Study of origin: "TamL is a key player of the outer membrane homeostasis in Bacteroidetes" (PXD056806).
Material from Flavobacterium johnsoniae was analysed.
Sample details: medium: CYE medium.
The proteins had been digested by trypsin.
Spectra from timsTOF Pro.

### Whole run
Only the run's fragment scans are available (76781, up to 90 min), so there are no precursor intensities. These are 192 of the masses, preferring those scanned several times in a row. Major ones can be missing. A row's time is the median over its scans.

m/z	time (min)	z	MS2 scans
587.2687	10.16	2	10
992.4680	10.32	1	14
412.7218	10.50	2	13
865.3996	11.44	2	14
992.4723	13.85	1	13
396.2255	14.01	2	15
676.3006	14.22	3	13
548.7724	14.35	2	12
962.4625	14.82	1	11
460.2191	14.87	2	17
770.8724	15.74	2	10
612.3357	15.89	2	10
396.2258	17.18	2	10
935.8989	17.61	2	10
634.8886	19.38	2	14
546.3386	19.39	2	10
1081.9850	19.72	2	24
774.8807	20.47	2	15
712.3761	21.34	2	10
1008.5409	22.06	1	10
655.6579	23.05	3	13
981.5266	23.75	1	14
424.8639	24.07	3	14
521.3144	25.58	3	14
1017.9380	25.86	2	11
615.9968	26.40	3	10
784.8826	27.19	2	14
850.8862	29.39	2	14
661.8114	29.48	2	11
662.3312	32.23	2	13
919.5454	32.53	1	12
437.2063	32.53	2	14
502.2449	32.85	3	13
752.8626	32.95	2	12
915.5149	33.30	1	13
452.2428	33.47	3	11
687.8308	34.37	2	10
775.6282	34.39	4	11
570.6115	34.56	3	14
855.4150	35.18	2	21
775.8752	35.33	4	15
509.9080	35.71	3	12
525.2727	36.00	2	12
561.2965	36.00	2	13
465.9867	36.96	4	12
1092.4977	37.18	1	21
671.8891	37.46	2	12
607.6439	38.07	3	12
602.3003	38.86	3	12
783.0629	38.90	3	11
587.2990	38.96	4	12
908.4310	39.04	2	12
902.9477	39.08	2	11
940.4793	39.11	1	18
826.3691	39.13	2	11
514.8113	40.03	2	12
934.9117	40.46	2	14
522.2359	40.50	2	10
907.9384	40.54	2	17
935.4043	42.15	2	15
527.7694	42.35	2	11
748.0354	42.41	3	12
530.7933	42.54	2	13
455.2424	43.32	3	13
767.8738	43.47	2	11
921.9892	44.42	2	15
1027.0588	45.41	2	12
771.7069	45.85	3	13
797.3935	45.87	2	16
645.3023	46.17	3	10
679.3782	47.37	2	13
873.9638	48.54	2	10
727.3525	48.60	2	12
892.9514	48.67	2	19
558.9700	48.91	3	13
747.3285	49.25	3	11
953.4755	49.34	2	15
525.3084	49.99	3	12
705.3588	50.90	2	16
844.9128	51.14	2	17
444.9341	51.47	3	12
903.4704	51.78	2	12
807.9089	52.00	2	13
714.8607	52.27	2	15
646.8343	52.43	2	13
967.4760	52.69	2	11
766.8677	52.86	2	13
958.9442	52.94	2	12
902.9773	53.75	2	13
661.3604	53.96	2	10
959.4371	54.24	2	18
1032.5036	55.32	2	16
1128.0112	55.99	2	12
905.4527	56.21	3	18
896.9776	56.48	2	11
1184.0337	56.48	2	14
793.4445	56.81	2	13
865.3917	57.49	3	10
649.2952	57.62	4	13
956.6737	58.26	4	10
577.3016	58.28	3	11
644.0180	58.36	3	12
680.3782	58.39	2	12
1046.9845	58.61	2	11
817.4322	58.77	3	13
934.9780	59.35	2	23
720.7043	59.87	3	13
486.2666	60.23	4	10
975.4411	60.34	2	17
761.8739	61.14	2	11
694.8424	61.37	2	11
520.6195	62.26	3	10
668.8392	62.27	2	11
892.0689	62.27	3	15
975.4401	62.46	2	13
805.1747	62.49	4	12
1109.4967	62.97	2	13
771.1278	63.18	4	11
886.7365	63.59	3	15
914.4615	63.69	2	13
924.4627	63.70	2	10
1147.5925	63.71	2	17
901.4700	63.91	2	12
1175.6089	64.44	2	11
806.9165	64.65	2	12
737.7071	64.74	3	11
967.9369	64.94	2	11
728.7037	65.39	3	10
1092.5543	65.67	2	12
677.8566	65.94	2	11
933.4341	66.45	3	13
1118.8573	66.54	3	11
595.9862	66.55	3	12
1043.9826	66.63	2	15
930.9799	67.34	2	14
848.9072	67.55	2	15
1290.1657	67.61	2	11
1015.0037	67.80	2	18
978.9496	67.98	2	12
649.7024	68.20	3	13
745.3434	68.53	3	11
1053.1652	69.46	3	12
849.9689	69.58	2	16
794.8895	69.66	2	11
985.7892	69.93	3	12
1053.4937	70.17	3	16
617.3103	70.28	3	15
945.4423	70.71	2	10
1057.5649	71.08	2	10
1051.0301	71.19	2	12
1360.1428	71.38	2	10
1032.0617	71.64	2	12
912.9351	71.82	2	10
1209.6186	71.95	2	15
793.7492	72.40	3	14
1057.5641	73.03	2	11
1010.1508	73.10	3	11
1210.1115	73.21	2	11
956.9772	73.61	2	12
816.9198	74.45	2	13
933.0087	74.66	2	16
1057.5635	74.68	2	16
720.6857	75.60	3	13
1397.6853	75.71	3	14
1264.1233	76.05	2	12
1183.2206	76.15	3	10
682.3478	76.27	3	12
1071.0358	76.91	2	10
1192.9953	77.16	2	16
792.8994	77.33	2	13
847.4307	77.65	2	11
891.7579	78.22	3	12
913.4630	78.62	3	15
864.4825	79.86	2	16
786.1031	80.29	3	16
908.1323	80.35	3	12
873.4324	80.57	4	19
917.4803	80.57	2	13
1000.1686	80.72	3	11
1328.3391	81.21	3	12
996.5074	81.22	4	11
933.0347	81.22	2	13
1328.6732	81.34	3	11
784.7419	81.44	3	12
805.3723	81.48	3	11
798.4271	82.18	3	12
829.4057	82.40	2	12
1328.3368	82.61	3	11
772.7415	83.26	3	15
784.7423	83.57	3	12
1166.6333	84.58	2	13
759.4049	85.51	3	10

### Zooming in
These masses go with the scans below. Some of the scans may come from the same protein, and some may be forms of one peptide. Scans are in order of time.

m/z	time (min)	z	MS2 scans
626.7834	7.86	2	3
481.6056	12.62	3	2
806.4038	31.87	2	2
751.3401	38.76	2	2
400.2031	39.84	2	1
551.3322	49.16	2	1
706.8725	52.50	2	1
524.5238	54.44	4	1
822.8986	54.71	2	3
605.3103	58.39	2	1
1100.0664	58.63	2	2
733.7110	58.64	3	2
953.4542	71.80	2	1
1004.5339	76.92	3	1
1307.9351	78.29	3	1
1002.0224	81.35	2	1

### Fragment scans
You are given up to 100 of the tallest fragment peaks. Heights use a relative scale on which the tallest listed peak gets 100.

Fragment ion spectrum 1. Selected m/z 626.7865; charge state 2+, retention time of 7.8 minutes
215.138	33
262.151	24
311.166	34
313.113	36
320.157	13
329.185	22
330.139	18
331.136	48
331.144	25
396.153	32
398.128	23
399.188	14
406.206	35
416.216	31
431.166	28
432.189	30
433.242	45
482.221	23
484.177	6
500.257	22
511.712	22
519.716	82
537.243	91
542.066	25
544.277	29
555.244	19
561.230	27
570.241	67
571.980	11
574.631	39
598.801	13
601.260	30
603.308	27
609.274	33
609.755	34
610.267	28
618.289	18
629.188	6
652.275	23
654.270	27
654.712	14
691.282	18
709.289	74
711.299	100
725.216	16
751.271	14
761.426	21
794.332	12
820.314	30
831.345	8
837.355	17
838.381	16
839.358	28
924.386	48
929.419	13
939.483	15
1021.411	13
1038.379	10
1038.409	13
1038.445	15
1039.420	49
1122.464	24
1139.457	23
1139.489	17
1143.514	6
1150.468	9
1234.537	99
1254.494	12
Peaks accounted for: 262.151 -> y(2) | 406.206 -> y(4) | 537.243 -> y(5) | 652.275 -> y(6) | 709.289 -> y(7) | 837.355 -> y(8) | 924.386 -> y(9) | 1038.409 -> y(10) | 519.716 -> y(10)^2+ | 1139.489 -> y(11) | 570.241 -> y(11)^2+ | 215.138 -> b(2) | 329.185 -> b(3) | 416.216 -> b(4) | 544.277 -> b(5) | 691.282 -> y(7)-H2O | 820.314 -> y(8)-NH3 | 1021.411 -> y(10)-NH3 | 1122.464 -> y(11)-NH3 | 561.230 -> y(11)-H2O^2+ | 311.166 -> b(3)-H2O | 399.188 -> b(4)-NH3 | 330.139 -> int NSQ
ID: ITNSQGDMGSSR, 99%

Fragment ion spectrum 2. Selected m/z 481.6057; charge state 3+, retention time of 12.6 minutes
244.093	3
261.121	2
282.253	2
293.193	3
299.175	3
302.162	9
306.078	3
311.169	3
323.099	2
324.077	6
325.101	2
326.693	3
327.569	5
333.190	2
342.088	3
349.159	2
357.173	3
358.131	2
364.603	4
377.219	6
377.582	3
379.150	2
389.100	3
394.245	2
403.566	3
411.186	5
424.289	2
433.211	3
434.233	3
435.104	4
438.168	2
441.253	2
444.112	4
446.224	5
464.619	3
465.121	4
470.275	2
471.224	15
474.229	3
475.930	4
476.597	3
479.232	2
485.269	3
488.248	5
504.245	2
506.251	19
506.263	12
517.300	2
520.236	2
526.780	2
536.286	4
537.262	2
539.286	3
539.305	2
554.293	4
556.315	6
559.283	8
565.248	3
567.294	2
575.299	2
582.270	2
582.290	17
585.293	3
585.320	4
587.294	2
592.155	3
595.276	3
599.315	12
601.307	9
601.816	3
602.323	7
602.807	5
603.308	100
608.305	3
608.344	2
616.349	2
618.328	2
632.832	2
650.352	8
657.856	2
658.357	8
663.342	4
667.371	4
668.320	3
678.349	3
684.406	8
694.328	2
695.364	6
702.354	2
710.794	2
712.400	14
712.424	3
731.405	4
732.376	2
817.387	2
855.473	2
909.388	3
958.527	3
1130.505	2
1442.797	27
Peaks accounted for: 377.219 -> y(3) | 506.251 -> y(4) | 603.308 -> y(5) | 302.162 -> y(5)^2+ | 731.405 -> y(6) | 958.527 -> y(8) | 601.307 -> y(10)^2+ | 657.856 -> y(11)^2+ | 485.269 -> b(4) | 599.315 -> b(5) | 712.400 -> b(6) | 488.248 -> y(4)-H2O | 585.293 -> y(5)-H2O | 582.290 -> b(5)-NH3 | 695.364 -> b(6)-NH3 | 684.406 -> a(6) | 475.930 -> p-NH3^3+ | 1442.797 -> p | 244.093 -> int NE
ID: KLNENLKPETTR, 99%

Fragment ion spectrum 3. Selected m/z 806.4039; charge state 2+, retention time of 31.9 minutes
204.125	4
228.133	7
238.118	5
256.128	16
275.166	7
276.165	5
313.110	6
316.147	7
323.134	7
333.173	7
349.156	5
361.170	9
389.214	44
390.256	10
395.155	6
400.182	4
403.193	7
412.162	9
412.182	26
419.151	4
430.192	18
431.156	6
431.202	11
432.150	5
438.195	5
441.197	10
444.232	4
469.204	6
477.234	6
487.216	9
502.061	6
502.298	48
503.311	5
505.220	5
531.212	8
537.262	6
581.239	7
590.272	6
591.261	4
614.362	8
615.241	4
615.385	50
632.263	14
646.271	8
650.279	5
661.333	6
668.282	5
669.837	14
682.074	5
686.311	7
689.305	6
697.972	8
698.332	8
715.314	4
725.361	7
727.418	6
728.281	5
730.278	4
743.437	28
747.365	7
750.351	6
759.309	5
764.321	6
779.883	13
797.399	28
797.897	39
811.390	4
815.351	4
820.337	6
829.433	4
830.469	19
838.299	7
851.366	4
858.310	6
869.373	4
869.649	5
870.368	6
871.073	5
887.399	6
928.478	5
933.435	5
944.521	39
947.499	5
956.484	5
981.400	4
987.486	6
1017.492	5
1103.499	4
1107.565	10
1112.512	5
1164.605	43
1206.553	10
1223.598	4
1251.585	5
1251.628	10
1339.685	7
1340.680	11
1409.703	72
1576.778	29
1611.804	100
Peaks accounted for: 275.166 -> y(3) | 389.214 -> y(4) | 502.298 -> y(5) | 615.385 -> y(6) | 743.437 -> y(7) | 830.469 -> y(8) | 944.521 -> y(9) | 1107.565 -> y(10) | 1164.605 -> y(11) | 1251.628 -> y(12) | 669.837 -> y(13)^2+ | 1409.703 -> y(14) | 361.170 -> b(4) | 505.220 -> b(6) | 668.282 -> b(7) | 869.373 -> b(9) | 1223.598 -> b(12) | 661.333 -> y(13)-NH3^2+ | 747.365 -> y(15)-NH3^2+ | 256.128 -> b(3)-H2O | 430.192 -> b(5)-H2O | 487.216 -> b(6)-H2O | 650.279 -> b(7)-H2O | 764.321 -> b(8)-H2O | 851.366 -> b(9)-H2O | 1206.553 -> b(12)-NH3 | 797.399 -> p-H2O^2+ | 797.897 -> p-NH3^2+ | 1611.804 -> p | 228.133 -> int IN | 395.155 -> int SSGY
ID: TTASSGYNSQLINAGK, 99%

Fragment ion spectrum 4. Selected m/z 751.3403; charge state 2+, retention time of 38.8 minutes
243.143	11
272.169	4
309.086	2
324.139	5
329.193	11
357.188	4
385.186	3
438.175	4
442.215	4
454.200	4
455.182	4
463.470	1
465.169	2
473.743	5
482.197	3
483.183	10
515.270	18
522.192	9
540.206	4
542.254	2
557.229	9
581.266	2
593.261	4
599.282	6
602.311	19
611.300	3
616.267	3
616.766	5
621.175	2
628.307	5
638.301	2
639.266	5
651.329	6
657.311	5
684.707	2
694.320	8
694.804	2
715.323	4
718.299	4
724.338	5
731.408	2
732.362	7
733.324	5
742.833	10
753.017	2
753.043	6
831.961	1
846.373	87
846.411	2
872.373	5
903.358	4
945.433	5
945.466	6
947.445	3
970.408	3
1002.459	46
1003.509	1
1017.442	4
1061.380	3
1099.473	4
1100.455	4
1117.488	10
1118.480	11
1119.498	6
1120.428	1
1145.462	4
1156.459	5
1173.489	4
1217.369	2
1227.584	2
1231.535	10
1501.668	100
Peaks accounted for: 272.169 -> y(2) | 329.193 -> y(3) | 515.270 -> y(4) | 602.311 -> y(5) | 846.373 -> y(7) | 945.433 -> y(8) | 1002.459 -> y(9) | 1117.488 -> y(10) | 1231.535 -> y(11) | 616.267 -> y(11)^2+ | 694.320 -> y(13)^2+ | 385.186 -> b(5) | 557.229 -> b(7) | 1173.489 -> b(12) | 1099.473 -> y(10)-H2O | 1100.455 -> y(10)-NH3 | 482.197 -> b(6)-H2O | 483.183 -> b(6)-NH3 | 540.206 -> b(7)-NH3 | 638.301 -> b(8)-H2O | 639.266 -> b(8)-NH3 | 1156.459 -> b(12)-NH3 | 357.188 -> a(5) | 742.833 -> p-NH3^2+ | 1501.668 -> p
ID: GGGVNDGVDESWGPR, 99%

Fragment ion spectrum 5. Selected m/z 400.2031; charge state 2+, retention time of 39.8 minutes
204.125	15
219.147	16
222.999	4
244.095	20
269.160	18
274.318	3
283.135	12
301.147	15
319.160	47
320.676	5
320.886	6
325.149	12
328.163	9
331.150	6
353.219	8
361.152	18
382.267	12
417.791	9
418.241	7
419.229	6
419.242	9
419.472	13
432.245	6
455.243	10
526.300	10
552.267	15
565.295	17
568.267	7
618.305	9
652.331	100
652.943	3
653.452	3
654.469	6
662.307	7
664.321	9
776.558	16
Peaks accounted for: 319.160 -> y(3) | 565.295 -> y(5) | 652.331 -> y(6) | 301.147 -> y(3)-H2O
ID: FSFVDGK, 90%

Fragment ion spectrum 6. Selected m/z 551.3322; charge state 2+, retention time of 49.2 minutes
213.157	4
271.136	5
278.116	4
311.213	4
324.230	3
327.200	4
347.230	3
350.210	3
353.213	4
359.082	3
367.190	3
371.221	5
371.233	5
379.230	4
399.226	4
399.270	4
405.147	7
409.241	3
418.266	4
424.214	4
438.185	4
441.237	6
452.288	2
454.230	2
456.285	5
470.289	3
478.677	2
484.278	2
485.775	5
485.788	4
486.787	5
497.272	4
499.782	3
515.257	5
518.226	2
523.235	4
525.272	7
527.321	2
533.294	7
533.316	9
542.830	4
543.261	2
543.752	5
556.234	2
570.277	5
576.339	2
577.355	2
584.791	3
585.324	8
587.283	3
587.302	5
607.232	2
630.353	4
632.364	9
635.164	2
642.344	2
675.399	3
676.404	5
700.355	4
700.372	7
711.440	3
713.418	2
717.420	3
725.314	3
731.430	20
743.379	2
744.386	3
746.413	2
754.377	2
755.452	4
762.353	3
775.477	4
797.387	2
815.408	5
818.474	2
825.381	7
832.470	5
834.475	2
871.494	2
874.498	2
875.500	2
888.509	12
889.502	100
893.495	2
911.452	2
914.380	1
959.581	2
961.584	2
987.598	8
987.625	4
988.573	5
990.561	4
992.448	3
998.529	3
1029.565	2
Peaks accounted for: 347.230 -> y(3) | 418.266 -> y(4) | 533.294 -> y(5) | 632.364 -> y(6) | 731.430 -> y(7) | 832.470 -> y(8) | 889.502 -> y(9) | 988.573 -> y(10) | 213.157 -> b(2) | 371.233 -> b(4) | 470.289 -> b(5) | 713.418 -> y(7)-H2O | 871.494 -> y(9)-H2O | 485.788 -> y(10)-H2O^2+ | 353.213 -> b(4)-H2O | 452.288 -> b(5)-H2O
ID: LVGTVVDAVTK, 99%

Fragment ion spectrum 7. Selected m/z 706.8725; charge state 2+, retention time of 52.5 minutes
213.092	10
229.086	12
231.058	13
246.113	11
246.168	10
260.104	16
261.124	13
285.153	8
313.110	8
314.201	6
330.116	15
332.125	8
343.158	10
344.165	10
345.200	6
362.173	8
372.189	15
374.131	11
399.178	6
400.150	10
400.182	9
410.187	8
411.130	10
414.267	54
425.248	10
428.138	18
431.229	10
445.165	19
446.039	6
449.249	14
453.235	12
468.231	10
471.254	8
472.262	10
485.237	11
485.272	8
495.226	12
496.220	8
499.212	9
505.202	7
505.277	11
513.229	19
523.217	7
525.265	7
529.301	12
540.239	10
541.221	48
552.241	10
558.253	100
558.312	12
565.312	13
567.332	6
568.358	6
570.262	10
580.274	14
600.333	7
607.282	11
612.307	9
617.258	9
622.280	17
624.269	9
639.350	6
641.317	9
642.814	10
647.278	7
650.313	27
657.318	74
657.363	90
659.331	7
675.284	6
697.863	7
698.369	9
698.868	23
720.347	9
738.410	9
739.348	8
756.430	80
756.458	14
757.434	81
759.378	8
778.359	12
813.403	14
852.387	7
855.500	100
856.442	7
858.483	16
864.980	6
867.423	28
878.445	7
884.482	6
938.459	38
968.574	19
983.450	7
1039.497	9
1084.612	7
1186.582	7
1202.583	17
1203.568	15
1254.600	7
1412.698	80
Peaks accounted for: 414.267 -> y(4) | 529.301 -> y(5) | 600.333 -> y(6) | 657.363 -> y(7) | 756.430 -> y(8) | 855.500 -> y(9) | 968.574 -> y(10) | 445.165 -> b(5) | 558.253 -> b(6) | 657.318 -> b(7) | 813.403 -> b(9) | 313.110 -> b(4)-H2O | 428.138 -> b(5)-NH3 | 540.239 -> b(6)-H2O | 541.221 -> b(6)-NH3 | 739.348 -> b(8)-NH3 | 867.423 -> b(10)-NH3 | 246.113 -> a(3) | 697.863 -> p-H2O^2+ | 698.369 -> p-NH3^2+ | 285.153 -> int GNI | 343.158 -> int VGAN(deam) | 372.189 -> int SGNI
ID: DASGNIVVGAN(deam)GLPK, 98%

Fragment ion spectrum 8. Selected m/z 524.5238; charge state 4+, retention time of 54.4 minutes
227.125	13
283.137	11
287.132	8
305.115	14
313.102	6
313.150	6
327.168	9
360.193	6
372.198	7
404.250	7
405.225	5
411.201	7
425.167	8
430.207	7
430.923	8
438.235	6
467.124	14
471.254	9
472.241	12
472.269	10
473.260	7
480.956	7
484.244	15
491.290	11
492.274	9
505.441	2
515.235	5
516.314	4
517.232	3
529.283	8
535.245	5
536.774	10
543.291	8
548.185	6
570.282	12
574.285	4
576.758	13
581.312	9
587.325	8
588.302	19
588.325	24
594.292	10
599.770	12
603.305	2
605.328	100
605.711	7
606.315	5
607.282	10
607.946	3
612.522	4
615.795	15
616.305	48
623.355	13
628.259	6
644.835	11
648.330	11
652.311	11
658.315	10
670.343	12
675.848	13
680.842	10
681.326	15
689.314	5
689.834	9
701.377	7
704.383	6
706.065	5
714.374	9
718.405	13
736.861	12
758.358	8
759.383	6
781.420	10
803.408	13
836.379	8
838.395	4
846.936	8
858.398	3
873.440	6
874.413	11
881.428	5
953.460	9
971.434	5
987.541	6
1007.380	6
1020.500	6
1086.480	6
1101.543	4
Peaks accounted for: 404.250 -> y(4) | 491.290 -> y(5) | 605.328 -> y(6) | 718.405 -> y(7) | 471.254 -> b(4) | 758.358 -> b(7) | 615.795 -> b(11)^2+ | 587.325 -> y(6)-H2O | 588.302 -> y(6)-NH3 | 701.377 -> y(7)-NH3 | 227.125 -> b(4)-H2O^2+ | 607.282 -> b(11)-NH3^2+ | 736.861 -> b(13)-H2O^2+
ID: NKDIADTKETNFLNSLSGK, 90%

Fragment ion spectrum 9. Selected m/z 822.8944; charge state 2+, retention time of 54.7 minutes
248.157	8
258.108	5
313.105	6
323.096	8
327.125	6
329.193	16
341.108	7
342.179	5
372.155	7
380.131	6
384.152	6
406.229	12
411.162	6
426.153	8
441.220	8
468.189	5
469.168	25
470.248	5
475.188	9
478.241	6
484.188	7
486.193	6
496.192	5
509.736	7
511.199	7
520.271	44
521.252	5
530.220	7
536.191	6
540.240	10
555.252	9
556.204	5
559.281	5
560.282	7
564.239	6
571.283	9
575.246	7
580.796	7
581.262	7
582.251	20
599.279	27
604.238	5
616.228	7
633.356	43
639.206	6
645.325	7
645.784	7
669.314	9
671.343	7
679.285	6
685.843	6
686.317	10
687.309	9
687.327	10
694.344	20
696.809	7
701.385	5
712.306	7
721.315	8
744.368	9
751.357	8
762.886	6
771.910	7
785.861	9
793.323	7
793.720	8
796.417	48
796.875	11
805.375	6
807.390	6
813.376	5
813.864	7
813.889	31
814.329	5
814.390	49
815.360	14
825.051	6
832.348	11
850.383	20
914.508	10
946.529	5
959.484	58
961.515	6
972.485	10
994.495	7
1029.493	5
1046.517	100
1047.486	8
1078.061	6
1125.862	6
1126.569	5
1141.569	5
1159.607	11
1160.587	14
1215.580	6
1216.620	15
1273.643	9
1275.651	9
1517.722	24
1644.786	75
Peaks accounted for: 248.157 -> y(2) | 406.229 -> y(4) | 520.271 -> y(5) | 633.356 -> y(6) | 796.417 -> y(7) | 959.484 -> y(8) | 1046.517 -> y(9) | 1159.607 -> y(10) | 1216.620 -> y(11) | 1273.643 -> y(12) | 694.344 -> y(13)^2+ | 258.108 -> b(3) | 372.155 -> b(4) | 486.193 -> b(6) | 599.279 -> b(7) | 686.317 -> b(8) | 1029.493 -> y(9)-NH3 | 411.162 -> b(5)-H2O | 468.189 -> b(6)-H2O | 469.168 -> b(6)-NH3 | 581.262 -> b(7)-H2O | 582.251 -> b(7)-NH3 | 832.348 -> b(9)-NH3 | 571.283 -> a(7) | 813.889 -> p-H2O^2+ | 814.390 -> p-NH3^2+ | 1644.786 -> p | 342.179 -> int NGGL
ID: GAENGGLSYYLNGTTK, 99%

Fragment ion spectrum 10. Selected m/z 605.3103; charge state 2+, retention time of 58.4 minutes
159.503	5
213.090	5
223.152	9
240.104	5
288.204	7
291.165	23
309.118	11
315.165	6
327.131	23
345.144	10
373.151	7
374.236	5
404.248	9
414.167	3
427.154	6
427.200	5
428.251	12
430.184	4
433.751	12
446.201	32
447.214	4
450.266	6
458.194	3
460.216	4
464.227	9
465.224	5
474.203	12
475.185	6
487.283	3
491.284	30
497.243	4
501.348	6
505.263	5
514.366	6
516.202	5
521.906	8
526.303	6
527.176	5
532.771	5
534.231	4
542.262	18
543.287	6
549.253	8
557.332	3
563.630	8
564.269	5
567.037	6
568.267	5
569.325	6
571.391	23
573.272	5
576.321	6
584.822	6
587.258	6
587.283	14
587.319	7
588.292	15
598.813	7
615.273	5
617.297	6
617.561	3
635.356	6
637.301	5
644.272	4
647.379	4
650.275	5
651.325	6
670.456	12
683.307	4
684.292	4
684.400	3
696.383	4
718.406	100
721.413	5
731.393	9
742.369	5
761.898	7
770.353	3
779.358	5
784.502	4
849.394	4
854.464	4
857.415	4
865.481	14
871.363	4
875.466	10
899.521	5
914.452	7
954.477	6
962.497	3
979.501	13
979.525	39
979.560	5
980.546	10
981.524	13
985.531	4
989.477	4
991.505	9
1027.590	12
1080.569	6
Against scan 8, the neutral mass is about 885.46 Da lighter. The peaks in common include scan 8's y(4), y(5) and y(7).
Peaks accounted for: 291.165 -> y(3) | 404.248 -> y(4) | 491.284 -> y(5) | 718.406 -> y(7) | 865.481 -> y(8) | 979.525 -> y(9) | 1080.569 -> y(10) | 345.144 -> b(3) | 587.319 -> y(6)-H2O | 588.292 -> y(6)-NH3 | 962.497 -> y(9)-NH3 | 213.090 -> b(2)-H2O | 327.131 -> b(3)-H2O | 474.203 -> b(4)-H2O | 475.185 -> b(4)-NH3 | 587.283 -> b(5)-H2O | 315.165 -> int LNS | 428.251 -> int LNSL
ID: ETNFLNSLSGK, 99%

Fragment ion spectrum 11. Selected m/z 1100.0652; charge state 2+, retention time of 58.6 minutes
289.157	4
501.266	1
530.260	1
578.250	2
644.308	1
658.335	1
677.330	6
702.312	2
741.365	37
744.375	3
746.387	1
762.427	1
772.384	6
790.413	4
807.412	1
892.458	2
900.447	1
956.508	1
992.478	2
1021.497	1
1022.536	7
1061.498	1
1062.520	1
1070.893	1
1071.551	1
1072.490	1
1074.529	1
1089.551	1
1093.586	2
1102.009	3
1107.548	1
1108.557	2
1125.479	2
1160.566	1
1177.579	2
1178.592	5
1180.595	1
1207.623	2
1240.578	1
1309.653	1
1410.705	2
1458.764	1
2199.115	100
Peaks accounted for: 289.157 -> y(2) | 530.260 -> y(5) | 644.308 -> y(7) | 741.365 -> y(8) | 1022.536 -> y(11) | 1093.586 -> y(12) | 1207.623 -> y(13) | 900.447 -> y(18)^2+ | 677.330 -> b(7) | 790.413 -> b(8) | 1177.579 -> b(12) | 1458.764 -> b(15) | 772.384 -> b(8)-H2O | 1160.566 -> b(12)-NH3 | 2199.115 -> p
ID: VGATANYITTNAPALPGGPSGNR, 90%

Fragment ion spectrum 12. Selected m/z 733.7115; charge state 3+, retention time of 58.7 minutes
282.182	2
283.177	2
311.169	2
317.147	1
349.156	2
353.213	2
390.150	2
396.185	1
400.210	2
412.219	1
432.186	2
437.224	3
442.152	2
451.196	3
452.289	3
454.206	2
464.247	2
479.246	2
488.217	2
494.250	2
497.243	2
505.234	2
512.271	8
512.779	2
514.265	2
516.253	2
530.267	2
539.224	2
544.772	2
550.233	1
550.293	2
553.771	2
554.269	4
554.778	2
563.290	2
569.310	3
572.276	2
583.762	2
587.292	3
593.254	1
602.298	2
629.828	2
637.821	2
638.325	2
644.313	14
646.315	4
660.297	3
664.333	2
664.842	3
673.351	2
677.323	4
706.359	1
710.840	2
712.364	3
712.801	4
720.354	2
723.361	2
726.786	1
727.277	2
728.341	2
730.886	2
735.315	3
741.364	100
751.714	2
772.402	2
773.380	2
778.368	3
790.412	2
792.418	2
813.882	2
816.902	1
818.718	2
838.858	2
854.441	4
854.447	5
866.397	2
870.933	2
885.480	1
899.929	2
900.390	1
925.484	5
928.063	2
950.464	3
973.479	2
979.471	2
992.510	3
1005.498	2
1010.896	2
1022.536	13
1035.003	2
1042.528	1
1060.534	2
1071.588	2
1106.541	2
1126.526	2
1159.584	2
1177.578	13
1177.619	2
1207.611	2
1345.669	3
The same neutral mass as scan 11, at another charge and at about the same time. Recurring here: that scan's b(7), b(8), b(12), y(5), y(7), y(8), y(11) and y(13).
Peaks accounted for: 530.267 -> y(5) | 587.292 -> y(6) | 644.313 -> y(7) | 741.364 -> y(8) | 854.447 -> y(9) | 925.484 -> y(10) | 1022.536 -> y(11) | 1207.611 -> y(13) | 514.265 -> b(6) | 677.323 -> b(7) | 790.412 -> b(8) | 992.510 -> b(10) | 1106.541 -> b(11) | 1177.578 -> b(12) | 1345.669 -> b(14) | 723.361 -> y(8)-H2O | 1005.498 -> y(11)-NH3 | 646.315 -> y(14)-NH3^2+ | 311.169 -> b(4)-H2O | 497.243 -> b(6)-NH3 | 660.297 -> b(7)-NH3 | 772.402 -> b(8)-H2O | 773.380 -> b(8)-NH3 | 1159.584 -> b(12)-H2O | 282.182 -> int PAL | 317.147 -> int TTN | 396.185 -> int PGGPS | 479.246 -> int YITT
ID: VGATANYITTNAPALPGGPSGNR, 99%

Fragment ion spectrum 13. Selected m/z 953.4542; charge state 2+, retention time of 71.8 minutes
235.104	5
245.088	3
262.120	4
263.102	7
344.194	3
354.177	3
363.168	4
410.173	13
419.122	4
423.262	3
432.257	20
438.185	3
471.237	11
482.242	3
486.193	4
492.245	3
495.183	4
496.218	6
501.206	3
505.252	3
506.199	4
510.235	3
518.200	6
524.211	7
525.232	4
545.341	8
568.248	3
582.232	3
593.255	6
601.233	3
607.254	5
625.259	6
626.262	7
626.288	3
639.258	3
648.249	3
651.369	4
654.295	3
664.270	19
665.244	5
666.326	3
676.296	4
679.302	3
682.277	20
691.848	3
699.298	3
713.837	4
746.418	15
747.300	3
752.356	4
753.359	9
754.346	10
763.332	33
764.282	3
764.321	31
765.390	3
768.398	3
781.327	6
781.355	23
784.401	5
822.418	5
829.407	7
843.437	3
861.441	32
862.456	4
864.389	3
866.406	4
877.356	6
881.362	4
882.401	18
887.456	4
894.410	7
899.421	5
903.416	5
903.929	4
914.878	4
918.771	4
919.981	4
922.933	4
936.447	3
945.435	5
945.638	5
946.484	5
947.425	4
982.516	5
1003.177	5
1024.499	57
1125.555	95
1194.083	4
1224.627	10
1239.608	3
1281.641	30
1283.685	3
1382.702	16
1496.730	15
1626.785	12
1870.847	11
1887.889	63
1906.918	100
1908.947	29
Peaks accounted for: 432.257 -> y(4) | 545.341 -> y(5) | 746.418 -> y(7) | 861.441 -> y(8) | 1024.499 -> y(9) | 1125.555 -> y(10) | 1224.627 -> y(11) | 1281.641 -> y(12) | 1382.702 -> y(13) | 691.848 -> y(13)^2+ | 1496.730 -> y(14) | 822.418 -> y(15)^2+ | 263.102 -> b(2) | 410.173 -> b(3) | 524.211 -> b(4) | 625.259 -> b(5) | 682.277 -> b(6) | 781.355 -> b(7) | 882.401 -> b(8) | 843.437 -> y(8)-H2O | 1626.785 -> y(15)-NH3 | 245.088 -> b(2)-H2O | 506.199 -> b(4)-H2O | 607.254 -> b(5)-H2O | 664.270 -> b(6)-H2O | 665.244 -> b(6)-NH3 | 763.332 -> b(7)-H2O | 764.321 -> b(7)-NH3 | 864.389 -> b(8)-H2O | 235.104 -> a(2) | 496.218 -> a(4) | 753.359 -> a(7) | 262.120 -> int FN | 363.168 -> int FNT | 510.235 -> int FFNT
ID: DFFNTGVTYDNSISVAR, 99%

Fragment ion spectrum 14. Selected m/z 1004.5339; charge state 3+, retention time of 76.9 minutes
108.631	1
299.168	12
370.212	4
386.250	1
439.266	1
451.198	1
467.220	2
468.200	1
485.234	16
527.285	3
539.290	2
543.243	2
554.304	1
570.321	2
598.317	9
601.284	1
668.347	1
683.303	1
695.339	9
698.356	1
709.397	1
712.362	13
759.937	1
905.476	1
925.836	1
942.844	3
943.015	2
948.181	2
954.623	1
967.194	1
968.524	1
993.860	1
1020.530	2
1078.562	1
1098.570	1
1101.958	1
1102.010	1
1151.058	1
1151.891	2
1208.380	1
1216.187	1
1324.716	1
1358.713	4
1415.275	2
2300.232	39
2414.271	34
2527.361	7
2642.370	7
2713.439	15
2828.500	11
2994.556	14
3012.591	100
Peaks accounted for: 2300.232 -> y(22) | 2414.271 -> y(23) | 2527.361 -> y(24) | 2642.370 -> y(25) | 2713.439 -> y(26) | 942.844 -> y(27)^3+ | 299.168 -> b(3) | 370.212 -> b(4) | 485.234 -> b(5) | 598.317 -> b(6) | 712.362 -> b(7) | 968.524 -> b(18)^2+ | 467.220 -> b(5)-H2O | 468.200 -> b(5)-NH3 | 695.339 -> b(7)-NH3
ID: NAIADLNPNDIETLTVLKGPNAAALYGSR, 60%

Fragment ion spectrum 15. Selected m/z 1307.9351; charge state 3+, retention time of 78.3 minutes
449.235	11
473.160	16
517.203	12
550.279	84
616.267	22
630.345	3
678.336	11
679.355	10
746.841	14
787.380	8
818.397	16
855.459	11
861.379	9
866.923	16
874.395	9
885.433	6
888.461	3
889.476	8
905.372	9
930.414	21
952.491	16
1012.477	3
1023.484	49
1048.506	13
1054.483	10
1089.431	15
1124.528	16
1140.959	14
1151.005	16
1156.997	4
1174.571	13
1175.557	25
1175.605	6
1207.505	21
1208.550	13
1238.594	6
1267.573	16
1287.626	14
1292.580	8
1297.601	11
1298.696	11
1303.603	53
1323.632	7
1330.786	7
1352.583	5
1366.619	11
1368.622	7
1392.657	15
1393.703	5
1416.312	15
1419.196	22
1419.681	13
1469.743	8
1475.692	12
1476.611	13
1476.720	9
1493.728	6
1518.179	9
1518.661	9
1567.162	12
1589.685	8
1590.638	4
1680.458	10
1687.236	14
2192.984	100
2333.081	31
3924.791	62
Peaks accounted for: 449.235 -> y(4) | 550.279 -> y(5) | 678.336 -> y(6) | 1174.571 -> y(11) | 1392.657 -> y(13) | 1493.728 -> y(14) | 1023.484 -> y(18)^2+ | 2333.081 -> y(21) | 1287.626 -> y(23)^2+ | 517.203 -> b(5) | 616.267 -> b(6) | 1476.611 -> b(14) | 1589.685 -> b(15) | 1303.603 -> y(12)-H2O | 1475.692 -> y(14)-H2O | 1476.720 -> y(14)-NH3
ID: GGWSEVGNDADPYQLSTVYNFQTAFDGNPIQTSSQK, 90%

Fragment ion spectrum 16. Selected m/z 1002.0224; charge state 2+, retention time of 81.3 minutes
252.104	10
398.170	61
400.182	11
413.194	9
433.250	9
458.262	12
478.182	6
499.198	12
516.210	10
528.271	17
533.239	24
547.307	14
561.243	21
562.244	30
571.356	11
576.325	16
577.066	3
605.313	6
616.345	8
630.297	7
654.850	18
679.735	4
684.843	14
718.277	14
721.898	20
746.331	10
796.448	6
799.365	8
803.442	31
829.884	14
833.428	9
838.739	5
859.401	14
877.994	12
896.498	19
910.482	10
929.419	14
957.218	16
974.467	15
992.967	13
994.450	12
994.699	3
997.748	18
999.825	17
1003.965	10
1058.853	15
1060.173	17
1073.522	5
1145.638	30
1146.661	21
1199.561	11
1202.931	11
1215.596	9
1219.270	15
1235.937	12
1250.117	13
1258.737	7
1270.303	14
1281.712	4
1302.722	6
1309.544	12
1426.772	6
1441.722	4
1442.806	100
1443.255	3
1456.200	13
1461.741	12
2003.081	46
Peaks accounted for: 547.307 -> y(5) | 1145.638 -> y(11) | 1258.737 -> y(12) | 1442.806 -> y(14) | 721.898 -> y(14)^2+ | 803.442 -> y(15)^2+ | 398.170 -> b(3)
ID: SYFYPSIN(deam)GSLILSEALK, 60%

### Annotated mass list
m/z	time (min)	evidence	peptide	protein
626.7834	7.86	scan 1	ITNSQGDMGSSR	SusC-like TonB-dependent receptor (A5FBC3)
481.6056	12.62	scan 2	KLNENLKPETTR	SusC-like TonB-dependent receptor (A5FBC3)
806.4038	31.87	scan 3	TTASSGYNSQLINAGK	SusC-like TonB-dependent receptor (A5FBC3)
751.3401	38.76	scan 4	GGGVNDGVDESWGPR	SusC-like TonB-dependent receptor (A5FBC3)
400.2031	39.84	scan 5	FSFVDGK	SusC-like TonB-dependent receptor (A5FBC3)
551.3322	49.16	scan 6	LVGTVVDAVTK	SusC-like TonB-dependent receptor (A5FBC3)
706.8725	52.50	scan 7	DASGNIVVGAN(deam)GLPK	SusC-like TonB-dependent receptor (A5FBC3)
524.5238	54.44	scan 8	NKDIADTKETNFLNSLSGK	SusC-like TonB-dependent receptor (A5FBC3)
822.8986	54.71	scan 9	GAENGGLSYYLNGTTK	SusC-like TonB-dependent receptor (A5FBC3)
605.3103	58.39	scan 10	ETNFLNSLSGK	SusC-like TonB-dependent receptor (A5FBC3)
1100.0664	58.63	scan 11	VGATANYITTNAPALPGGPSGNR	SusC-like TonB-dependent receptor (A5FBC3)
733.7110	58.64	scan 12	VGATANYITTNAPALPGGPSGNR	SusC-like TonB-dependent receptor (A5FBC3)
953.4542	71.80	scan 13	DFFNTGVTYDNSISVAR	SusC-like TonB-dependent receptor (A5FBC3)
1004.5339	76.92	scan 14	NAIADLNPNDIETLTVLKGPNAAALYGSR (uncertain)	SusC-like TonB-dependent receptor (A5FBC3), if the peptide is right
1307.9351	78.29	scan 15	GGWSEVGNDADPYQLSTVYNFQTAFDGNPIQTSSQK	SusC-like TonB-dependent receptor (A5FBC3)
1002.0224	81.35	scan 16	SYFYPSIN(deam)GSLILSEALK (uncertain)	SusC-like TonB-dependent receptor (A5FBC3), if the peptide is right

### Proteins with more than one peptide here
- Scans 1, 2, 3, 4, 5, 6, 7, 8, 9, 10, 11, 12, 13 and 15: 13 peptides of SusC-like TonB-dependent receptor (Fjoh_4500, A5FBC3). These scans cover residues 33-43, 136-154, 160-171, 290-311, 338-354, 398-420, 659-706, 741-756, 832-846 and 910-925 of its 1058 residues. Scans 14 and 16 may belong here too.